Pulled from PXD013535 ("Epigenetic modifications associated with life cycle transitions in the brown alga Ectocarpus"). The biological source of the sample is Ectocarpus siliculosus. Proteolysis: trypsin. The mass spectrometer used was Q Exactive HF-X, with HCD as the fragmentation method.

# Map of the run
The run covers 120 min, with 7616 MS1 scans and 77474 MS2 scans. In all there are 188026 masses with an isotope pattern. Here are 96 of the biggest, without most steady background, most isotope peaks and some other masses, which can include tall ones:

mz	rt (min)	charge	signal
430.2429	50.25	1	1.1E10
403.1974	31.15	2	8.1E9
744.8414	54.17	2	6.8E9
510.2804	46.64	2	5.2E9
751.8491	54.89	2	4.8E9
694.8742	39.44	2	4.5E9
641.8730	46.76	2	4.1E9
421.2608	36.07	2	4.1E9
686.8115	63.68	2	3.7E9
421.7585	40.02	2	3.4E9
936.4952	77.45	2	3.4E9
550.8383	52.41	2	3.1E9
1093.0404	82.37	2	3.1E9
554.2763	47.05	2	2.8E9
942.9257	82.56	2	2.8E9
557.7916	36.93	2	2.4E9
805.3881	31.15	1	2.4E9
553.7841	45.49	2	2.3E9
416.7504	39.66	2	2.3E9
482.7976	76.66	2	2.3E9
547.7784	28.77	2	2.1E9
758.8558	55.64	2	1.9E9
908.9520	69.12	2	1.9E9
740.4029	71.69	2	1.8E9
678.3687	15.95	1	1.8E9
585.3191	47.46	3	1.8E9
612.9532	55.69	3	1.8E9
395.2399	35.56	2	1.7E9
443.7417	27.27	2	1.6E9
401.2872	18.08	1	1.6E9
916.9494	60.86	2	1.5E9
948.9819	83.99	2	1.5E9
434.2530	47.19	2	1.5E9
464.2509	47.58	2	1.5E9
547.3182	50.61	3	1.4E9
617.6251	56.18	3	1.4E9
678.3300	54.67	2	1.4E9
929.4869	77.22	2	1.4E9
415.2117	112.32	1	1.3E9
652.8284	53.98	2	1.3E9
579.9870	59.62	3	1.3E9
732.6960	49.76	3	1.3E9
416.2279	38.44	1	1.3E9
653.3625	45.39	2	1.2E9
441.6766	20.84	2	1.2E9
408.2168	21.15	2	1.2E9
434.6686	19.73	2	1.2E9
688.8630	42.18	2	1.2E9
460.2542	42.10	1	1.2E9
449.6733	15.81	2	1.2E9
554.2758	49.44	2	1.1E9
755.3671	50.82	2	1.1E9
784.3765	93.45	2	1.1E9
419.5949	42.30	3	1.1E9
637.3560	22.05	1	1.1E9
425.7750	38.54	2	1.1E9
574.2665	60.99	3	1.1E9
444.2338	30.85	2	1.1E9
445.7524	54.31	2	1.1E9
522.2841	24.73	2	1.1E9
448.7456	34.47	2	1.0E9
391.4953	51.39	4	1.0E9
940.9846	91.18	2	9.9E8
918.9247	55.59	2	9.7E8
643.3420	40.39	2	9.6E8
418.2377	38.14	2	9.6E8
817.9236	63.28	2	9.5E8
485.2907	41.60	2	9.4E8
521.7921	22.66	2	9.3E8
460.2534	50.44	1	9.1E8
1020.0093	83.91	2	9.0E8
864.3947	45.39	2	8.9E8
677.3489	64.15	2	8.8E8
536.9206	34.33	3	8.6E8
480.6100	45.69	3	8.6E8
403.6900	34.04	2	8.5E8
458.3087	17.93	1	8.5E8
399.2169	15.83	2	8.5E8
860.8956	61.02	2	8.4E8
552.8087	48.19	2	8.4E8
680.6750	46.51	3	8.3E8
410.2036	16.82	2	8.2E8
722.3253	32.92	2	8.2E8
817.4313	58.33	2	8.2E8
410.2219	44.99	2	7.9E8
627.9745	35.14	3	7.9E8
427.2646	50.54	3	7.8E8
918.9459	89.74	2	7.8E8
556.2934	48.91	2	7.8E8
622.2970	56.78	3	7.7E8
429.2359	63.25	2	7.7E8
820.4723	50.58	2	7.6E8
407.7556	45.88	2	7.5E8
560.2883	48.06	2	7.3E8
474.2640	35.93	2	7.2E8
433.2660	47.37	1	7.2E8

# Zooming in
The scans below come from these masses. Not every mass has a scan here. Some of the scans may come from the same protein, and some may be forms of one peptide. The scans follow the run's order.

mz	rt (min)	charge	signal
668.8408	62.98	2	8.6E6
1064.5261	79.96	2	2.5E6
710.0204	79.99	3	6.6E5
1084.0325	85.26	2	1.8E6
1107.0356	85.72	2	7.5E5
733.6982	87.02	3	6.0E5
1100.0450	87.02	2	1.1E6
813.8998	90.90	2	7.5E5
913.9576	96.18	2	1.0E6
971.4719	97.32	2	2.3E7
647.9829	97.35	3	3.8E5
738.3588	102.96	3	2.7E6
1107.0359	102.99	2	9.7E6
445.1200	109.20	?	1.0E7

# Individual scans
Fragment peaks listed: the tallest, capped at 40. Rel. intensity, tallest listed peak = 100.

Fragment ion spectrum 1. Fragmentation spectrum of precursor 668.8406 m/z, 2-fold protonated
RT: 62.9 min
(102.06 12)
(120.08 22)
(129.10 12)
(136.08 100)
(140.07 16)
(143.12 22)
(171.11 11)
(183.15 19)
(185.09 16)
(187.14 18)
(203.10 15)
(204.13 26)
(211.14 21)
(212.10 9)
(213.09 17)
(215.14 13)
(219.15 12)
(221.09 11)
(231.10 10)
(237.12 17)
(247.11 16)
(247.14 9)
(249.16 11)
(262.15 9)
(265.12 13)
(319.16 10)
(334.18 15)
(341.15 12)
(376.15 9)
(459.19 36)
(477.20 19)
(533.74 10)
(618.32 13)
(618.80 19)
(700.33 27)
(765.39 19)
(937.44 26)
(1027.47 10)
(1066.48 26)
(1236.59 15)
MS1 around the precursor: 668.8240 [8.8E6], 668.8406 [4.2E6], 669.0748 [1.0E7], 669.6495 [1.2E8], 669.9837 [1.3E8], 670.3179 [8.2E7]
Candidate peptides:
1. PLVSTDFISDSR	55%
From: Glyceraldehyde-3-phosphate dehydrogenase (GAP, D7FSU9), if the peptide is right
Matched peaks: 120.08 -> Imm-F; 183.15 -> a2; 211.14 -> b2; 262.15 -> y2; 1027.47 -> y9

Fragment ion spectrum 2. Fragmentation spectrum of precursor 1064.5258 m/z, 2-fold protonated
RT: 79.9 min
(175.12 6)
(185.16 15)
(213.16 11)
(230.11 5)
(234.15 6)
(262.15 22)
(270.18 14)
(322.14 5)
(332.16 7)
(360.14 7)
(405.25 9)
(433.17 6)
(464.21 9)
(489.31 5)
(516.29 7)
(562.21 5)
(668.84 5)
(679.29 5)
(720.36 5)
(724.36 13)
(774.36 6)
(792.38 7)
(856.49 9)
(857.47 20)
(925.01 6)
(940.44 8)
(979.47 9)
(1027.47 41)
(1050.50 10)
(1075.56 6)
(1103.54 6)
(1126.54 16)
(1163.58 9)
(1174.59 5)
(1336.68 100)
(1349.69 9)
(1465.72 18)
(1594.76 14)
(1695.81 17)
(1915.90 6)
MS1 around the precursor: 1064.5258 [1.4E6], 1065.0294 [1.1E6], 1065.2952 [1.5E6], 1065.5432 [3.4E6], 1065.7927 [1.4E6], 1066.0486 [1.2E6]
Candidate peptides:
1. VIGYTEEPLVSTDFISDSR	99%
From: Glyceraldehyde-3-phosphate dehydrogenase (GAP, D7FSU9)
Matched peaks: 175.12 -> y1; 185.16 -> a2; 213.16 -> b2; 262.15 -> y2; 270.18 -> b3; 322.14 -> internal-GYT; 360.14 -> internal-TEE; 464.21 -> y4; 668.84 -> y12(2+); 724.36 -> y6; 774.36 -> b7-H2O; 792.38 -> b7; 940.44 -> y8; 1027.47 -> y9; 1126.54 -> y10; 1336.68 -> y12; 1465.72 -> y13; 1594.76 -> y14; 1695.81 -> y15; 1915.90 -> y17

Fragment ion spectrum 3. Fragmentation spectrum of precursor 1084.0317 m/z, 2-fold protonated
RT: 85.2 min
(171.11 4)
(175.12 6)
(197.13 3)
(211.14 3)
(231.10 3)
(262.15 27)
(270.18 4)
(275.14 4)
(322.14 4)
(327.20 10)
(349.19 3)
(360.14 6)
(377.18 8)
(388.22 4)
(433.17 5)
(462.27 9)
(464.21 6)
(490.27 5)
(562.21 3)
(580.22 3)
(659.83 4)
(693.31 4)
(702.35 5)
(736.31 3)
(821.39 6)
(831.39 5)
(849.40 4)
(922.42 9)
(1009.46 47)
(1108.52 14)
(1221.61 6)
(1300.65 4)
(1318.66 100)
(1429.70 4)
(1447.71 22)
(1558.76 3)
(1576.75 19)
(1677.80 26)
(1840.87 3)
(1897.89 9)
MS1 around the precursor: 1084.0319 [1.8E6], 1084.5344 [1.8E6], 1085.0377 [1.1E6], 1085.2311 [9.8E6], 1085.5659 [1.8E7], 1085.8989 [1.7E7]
Against scan 2, the neutral mass is about 39.01 Da heavier. Shared peaks include scan 2's y1, y2 and y4.
Candidate peptides:
1. GVIGYTEEPLVSTD(-18.01)FISDSR	80%
From: Glyceraldehyde-3-phosphate dehydrogenase (GAP, D7FSU9), if the peptide is right
Matched peaks: 171.11 -> internal-IG; 175.12 -> y1; 211.14 -> internal-PL; 231.10 -> internal-TE; 262.15 -> y2; 270.18 -> b3; 322.14 -> internal-GYT; 327.20 -> b4; 360.14 -> internal-TEE; 377.18 -> y3; 433.17 -> internal-STD(-18.01)F; 462.27 -> a5; 464.21 -> y4; 490.27 -> b5; 659.83 -> y12(2+); 702.35 -> b7-H2O; 821.39 -> y7; 831.39 -> b8-H2O; 849.40 -> b8; 922.42 -> y8; 1009.46 -> y9; 1108.52 -> y10; 1221.61 -> y11; 1300.65 -> y12-H2O; 1318.66 -> y12; 1429.70 -> y13-H2O; 1447.71 -> y13; 1558.76 -> y14-H2O; 1576.75 -> y14; 1677.80 -> y15; 1840.87 -> y16; 1897.89 -> y17

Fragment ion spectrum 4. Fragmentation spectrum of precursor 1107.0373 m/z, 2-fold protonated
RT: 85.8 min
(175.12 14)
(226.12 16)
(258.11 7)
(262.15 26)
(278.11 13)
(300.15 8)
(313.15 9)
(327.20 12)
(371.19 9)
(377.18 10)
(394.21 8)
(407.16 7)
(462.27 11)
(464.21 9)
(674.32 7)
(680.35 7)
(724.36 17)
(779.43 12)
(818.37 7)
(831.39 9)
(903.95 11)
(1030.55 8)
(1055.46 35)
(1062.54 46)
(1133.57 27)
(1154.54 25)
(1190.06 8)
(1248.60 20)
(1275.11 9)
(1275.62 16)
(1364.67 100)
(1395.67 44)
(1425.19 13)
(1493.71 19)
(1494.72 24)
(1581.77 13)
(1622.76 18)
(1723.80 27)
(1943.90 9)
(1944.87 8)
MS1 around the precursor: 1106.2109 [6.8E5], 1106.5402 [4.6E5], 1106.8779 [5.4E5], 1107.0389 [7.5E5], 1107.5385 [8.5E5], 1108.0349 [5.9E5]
Against scan 2, this peptide measures about 85.02 Da heavier. Recurring here: that scan's y1, y2, y4 and y6.
Candidate peptides:
1. GVIGYTEEPLVS(+27.99)TDFISDSR	75%
2. GVIGYTEEPLVST(+27.99)DFISDSR	15%
From: Glyceraldehyde-3-phosphate dehydrogenase (GAP, D7FSU9)
Matched peaks, assuming the first: 175.12 -> y1; 262.15 -> y2; 327.20 -> b4; 377.18 -> y3; 464.21 -> y4; 674.32 -> y12-NH3(2+); 724.36 -> y6; 831.39 -> b8-H2O; 1055.46 -> y9; 1154.54 -> y10; 1364.67 -> y12; 1493.71 -> y13; 1494.72 -> y13 M+1; 1622.76 -> y14; 1723.80 -> y15; 1943.90 -> y17

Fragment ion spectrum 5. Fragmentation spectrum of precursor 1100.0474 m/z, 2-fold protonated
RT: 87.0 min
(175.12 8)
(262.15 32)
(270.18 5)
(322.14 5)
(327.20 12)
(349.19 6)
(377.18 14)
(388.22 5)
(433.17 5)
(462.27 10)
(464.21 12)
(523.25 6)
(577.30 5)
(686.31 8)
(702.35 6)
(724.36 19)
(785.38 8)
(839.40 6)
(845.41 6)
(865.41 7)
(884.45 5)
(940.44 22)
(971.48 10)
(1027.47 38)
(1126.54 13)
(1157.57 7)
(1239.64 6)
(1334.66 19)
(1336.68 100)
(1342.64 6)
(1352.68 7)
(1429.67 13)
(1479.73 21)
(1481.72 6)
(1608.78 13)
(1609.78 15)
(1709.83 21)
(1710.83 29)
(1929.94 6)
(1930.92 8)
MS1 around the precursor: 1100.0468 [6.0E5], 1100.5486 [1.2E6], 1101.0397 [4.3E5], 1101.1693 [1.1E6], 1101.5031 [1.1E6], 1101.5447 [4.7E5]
Against scan 2, this peptide measures about 71.04 Da heavier. Shared peaks include that scan's y1, y2, y4, y6, y8, y9, y10 and y12.
Candidate peptides:
1. GVIGYTEE(+14.02)PLVSTDFISDSR	90%
From: Glyceraldehyde-3-phosphate dehydrogenase (GAP, D7FSU9)
Matched peaks: 175.12 -> y1; 262.15 -> y2; 270.18 -> b3; 322.14 -> internal-GYT; 327.20 -> b4; 377.18 -> y3; 464.21 -> y4; 702.35 -> b7-H2O; 724.36 -> y6; 839.40 -> y7; 845.41 -> b8-H2O; 940.44 -> y8; 1027.47 -> y9; 1126.54 -> y10; 1239.64 -> y11; 1336.68 -> y12; 1479.73 -> y13; 1608.78 -> y14; 1609.78 -> y14 M+1; 1709.83 -> y15; 1710.83 -> y15 M+1

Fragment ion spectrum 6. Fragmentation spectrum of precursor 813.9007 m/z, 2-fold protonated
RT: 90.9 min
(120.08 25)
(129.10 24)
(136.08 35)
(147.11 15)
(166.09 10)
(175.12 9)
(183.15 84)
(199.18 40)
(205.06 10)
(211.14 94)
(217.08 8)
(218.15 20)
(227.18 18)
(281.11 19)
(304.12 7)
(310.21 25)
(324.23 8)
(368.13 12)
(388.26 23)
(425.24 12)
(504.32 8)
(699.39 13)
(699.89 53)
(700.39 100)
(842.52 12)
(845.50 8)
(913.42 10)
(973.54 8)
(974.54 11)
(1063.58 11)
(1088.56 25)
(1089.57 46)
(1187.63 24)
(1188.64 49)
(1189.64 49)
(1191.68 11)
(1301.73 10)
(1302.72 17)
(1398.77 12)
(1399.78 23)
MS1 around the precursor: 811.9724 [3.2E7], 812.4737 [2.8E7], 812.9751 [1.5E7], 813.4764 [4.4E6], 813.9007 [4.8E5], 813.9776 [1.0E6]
Candidate peptides:
1. GVIGYTEEPLVSTDF	45%
From: Glyceraldehyde-3-phosphate dehydrogenase (GAP, D7FSU9), if the peptide is right
Matched peaks: 120.08 -> Imm-F; 129.10 -> a2; 136.08 -> Imm-Y; 166.09 -> y1; 281.11 -> y2

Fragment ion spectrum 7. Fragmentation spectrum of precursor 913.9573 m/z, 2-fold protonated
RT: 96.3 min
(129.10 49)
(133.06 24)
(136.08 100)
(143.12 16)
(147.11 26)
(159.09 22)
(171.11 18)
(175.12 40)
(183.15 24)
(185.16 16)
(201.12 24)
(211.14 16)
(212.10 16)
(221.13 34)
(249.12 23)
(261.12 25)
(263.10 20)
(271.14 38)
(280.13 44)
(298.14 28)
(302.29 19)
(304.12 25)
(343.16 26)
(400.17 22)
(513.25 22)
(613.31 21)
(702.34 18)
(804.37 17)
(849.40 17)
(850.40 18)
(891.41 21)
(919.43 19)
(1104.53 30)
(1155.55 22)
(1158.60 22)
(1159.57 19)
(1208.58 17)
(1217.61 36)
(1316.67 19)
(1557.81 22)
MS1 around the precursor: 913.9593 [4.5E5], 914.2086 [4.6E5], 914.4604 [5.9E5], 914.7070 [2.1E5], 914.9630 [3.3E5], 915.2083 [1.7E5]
Candidate peptides:
1. GVIGYTEEPLVSTDFIS	60%
From: Glyceraldehyde-3-phosphate dehydrogenase (GAP, D7FSU9), if the peptide is right
Matched peaks: 129.10 -> a2; 136.08 -> Imm-Y; 201.12 -> y2-H2O; 702.34 -> b7-H2O; 849.40 -> b8; 850.40 -> b8 M+1; 1158.60 -> b11

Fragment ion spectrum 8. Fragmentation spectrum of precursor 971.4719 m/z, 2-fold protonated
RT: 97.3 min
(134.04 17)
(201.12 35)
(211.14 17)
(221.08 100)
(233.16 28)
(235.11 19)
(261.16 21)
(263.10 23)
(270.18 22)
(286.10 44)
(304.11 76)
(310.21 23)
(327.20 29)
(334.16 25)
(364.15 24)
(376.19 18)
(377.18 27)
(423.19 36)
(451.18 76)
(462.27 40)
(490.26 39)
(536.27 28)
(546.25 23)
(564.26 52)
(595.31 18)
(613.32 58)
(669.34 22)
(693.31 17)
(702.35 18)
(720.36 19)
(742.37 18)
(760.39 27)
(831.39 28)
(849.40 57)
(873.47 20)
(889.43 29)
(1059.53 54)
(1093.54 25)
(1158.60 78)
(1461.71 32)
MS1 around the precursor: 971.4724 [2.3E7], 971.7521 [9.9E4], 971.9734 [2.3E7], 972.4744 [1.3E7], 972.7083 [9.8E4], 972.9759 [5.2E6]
Candidate peptides:
1. GVIGYTEEPLVSTDFISD	99%
From: Glyceraldehyde-3-phosphate dehydrogenase (GAP, D7FSU9)
Matched peaks: 134.04 -> y1; 221.08 -> y2; 270.18 -> b3; 286.10 -> internal-STD-H2O; 304.11 -> internal-STD; 310.21 -> internal-PLV; 327.20 -> b4; 334.16 -> y3; 364.15 -> internal-TDF; 376.19 -> internal-DFI; 451.18 -> internal-GYTE; 462.27 -> a5; 490.26 -> b5; 613.32 -> internal-PLVSTD; 702.35 -> b7-H2O; 720.36 -> b7; 831.39 -> b8-H2O; 849.40 -> b8; 1059.53 -> b10; 1093.54 -> y10; 1158.60 -> b11; 1461.71 -> b14

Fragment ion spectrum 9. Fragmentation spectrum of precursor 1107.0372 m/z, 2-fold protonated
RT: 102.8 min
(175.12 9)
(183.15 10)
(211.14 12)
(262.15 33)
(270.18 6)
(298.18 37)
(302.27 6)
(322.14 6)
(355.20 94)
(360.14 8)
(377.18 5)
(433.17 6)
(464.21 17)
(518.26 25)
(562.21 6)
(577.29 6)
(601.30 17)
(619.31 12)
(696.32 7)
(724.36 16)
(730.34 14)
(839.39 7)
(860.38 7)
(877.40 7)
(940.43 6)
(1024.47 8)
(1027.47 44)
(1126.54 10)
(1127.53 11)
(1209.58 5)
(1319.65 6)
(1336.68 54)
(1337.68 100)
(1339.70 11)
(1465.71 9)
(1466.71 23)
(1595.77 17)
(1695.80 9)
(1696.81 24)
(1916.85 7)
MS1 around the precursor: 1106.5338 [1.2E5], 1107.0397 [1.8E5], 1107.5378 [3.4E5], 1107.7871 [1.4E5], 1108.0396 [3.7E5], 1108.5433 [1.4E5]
Against scan 5, this peptide measures about 13.98 Da heavier. The peaks in common include that scan's y3, y4, y6, y7, y8, y9, y10 and y12.
Candidate peptides:
1. (+27.99)-GVIGYTEEPLVSTDFISDSR	90%
From: Glyceraldehyde-3-phosphate dehydrogenase (GAP, D7FSU9)
Matched peaks: 175.12 -> y1; 183.15 -> internal-PL-CO; 211.14 -> internal-PL; 262.15 -> y2; 270.18 -> a3; 298.18 -> b3; 322.14 -> internal-GYT; 355.20 -> b4; 360.14 -> internal-TEE; 377.18 -> y3; 464.21 -> y4; 518.26 -> b5; 577.29 -> y5; 601.30 -> b6-H2O; 619.31 -> b6; 724.36 -> y6; 730.34 -> b7-H2O; 839.39 -> y7; 877.40 -> b8; 940.43 -> y8; 1027.47 -> y9; 1126.54 -> y10; 1319.65 -> y12-NH3; 1336.68 -> y12; 1465.71 -> y13; 1695.80 -> y15

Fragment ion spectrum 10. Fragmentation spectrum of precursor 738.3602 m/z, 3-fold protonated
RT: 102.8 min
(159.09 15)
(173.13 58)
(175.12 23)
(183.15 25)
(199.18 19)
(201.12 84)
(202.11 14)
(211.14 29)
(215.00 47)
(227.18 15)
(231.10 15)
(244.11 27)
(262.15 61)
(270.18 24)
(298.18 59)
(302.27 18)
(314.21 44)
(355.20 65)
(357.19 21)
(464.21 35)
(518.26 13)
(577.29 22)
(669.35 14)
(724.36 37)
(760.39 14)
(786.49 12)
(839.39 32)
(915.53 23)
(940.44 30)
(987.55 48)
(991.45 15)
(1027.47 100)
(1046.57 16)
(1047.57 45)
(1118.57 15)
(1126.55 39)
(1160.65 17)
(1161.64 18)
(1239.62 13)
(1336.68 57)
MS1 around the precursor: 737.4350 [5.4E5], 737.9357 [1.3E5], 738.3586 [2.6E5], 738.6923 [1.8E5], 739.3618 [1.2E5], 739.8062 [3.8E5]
Same neutral mass as scan 9, at another charge and at about the same time. Recurring here: scan 9's y4, y5, y6, y7, y8, y9, y10 and y12.
Candidate peptides:
1. (+27.99)-GVIGYTEEPLVSTDFISDSR	90%
From: Glyceraldehyde-3-phosphate dehydrogenase (GAP, D7FSU9)
Matched peaks: 173.13 -> internal-IS-CO; 175.12 -> y1; 183.15 -> internal-PL-CO; 201.12 -> internal-IS; 211.14 -> internal-PL; 231.10 -> internal-TE; 262.15 -> y2; 270.18 -> a3; 298.18 -> b3; 355.20 -> b4; 464.21 -> y4; 518.26 -> b5; 577.29 -> y5; 724.36 -> y6; 839.39 -> y7; 940.44 -> y8; 1027.47 -> y9; 1126.55 -> y10; 1239.62 -> y11; 1336.68 -> y12

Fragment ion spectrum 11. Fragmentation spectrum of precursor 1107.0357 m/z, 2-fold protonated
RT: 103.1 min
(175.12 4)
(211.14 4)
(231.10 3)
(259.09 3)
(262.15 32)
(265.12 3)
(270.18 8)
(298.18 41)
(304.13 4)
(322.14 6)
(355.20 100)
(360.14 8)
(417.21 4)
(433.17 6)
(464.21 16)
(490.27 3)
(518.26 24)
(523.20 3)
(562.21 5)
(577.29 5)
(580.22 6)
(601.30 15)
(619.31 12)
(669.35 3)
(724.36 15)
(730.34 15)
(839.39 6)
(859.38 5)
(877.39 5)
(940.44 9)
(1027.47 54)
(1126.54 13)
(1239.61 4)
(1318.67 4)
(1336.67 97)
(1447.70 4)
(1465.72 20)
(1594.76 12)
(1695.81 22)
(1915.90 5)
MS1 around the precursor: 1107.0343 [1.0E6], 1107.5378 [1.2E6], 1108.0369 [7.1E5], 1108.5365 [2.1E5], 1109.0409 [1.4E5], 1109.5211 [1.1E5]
The same neutral mass as scan 10, at another charge and at about the same time. The peaks in common include scan 10's y5, y6, y7, y8, y9, y10, y11 and y12.
Candidate peptides:
1. (+27.99)-GVIGYTEEPLVSTDFISDSR	90%
From: Glyceraldehyde-3-phosphate dehydrogenase (GAP, D7FSU9)
Matched peaks: 175.12 -> y1; 211.14 -> internal-PL; 231.10 -> internal-TE; 259.09 -> internal-EE; 262.15 -> y2; 265.12 -> internal-YT; 270.18 -> a3; 298.18 -> b3; 304.13 -> internal-GYT-H2O; 322.14 -> internal-GYT; 355.20 -> b4; 360.14 -> internal-TEE; 464.21 -> y4; 490.27 -> a5; 518.26 -> b5; 523.20 -> internal-YTEE; 577.29 -> y5; 601.30 -> b6-H2O; 619.31 -> b6; 724.36 -> y6; 730.34 -> b7-H2O; 839.39 -> y7; 859.38 -> b8-H2O; 877.39 -> b8; 940.44 -> y8; 1027.47 -> y9; 1126.54 -> y10; 1239.61 -> y11; 1318.67 -> y12-H2O; 1336.67 -> y12; 1447.70 -> y13-H2O; 1465.72 -> y13; 1594.76 -> y14; 1695.81 -> y15; 1915.90 -> y17

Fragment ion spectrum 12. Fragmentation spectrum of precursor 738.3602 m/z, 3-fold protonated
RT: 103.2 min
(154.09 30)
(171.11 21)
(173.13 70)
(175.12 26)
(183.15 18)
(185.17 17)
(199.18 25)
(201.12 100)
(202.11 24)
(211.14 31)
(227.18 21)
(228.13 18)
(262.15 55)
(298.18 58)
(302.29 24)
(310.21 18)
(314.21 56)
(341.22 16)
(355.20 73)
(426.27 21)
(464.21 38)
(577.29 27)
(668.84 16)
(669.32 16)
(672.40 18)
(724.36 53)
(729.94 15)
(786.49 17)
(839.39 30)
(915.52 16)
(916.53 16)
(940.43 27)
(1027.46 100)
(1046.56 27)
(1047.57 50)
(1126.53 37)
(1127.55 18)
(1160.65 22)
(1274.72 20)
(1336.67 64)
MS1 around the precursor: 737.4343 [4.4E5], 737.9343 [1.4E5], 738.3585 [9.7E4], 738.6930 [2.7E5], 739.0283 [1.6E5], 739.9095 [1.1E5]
The same precursor as scan 10 and at about the same time. Shared peaks include scan 10's y4, y5, y6, y7, y8, y9, y10 and y12.
Candidate peptides:
1. (+27.99)-GVIGYTEEPLVSTDFISDSR	85%
From: Glyceraldehyde-3-phosphate dehydrogenase (GAP, D7FSU9)
Matched peaks: 171.11 -> internal-IG; 173.13 -> internal-IS-CO; 175.12 -> y1; 183.15 -> internal-PL-CO; 201.12 -> internal-IS; 211.14 -> internal-PL; 262.15 -> y2; 298.18 -> b3; 310.21 -> internal-PLV; 355.20 -> b4; 464.21 -> y4; 577.29 -> y5; 668.84 -> y12(2+); 724.36 -> y6; 839.39 -> y7; 940.43 -> y8; 1027.46 -> y9; 1126.53 -> y10; 1336.67 -> y12

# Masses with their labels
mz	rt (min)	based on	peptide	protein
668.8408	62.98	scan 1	PLVSTDFISDSR (uncertain)	GAP, if the peptide is right
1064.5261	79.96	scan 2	VIGYTEEPLVSTDFISDSR	GAP
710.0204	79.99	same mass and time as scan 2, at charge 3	VIGYTEEPLVSTDFISDSR	GAP
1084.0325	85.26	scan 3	GVIGYTEEPLVSTD(-18.01)FISDSR (uncertain)	GAP, if the peptide is right
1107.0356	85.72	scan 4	GVIGYTEEPLVS(+27.99)TDFISDSR (site uncertain)	GAP
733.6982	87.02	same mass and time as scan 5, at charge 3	GVIGYTEE(+14.02)PLVSTDFISDSR	GAP
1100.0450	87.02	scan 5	GVIGYTEE(+14.02)PLVSTDFISDSR	GAP
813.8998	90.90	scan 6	GVIGYTEEPLVSTDF (only a guess)	GAP, if the peptide is right
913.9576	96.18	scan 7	GVIGYTEEPLVSTDFIS (uncertain)	GAP, if the peptide is right
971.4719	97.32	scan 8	GVIGYTEEPLVSTDFISD	GAP
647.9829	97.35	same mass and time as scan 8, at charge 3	GVIGYTEEPLVSTDFISD	GAP
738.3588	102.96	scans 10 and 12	(+27.99)-GVIGYTEEPLVSTDFISDSR	GAP
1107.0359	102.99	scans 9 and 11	(+27.99)-GVIGYTEEPLVSTDFISDSR	GAP
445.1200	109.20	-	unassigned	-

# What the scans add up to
- Scans 2, 4, 5, 8, 9, 10, 11 and 12: 3 peptides of Glyceraldehyde-3-phosphate dehydrogenase (GAP, D7FSU9). These scans cover residues 315-334 of its 385 residues. Scans 1, 3, 6 and 7 may belong here too.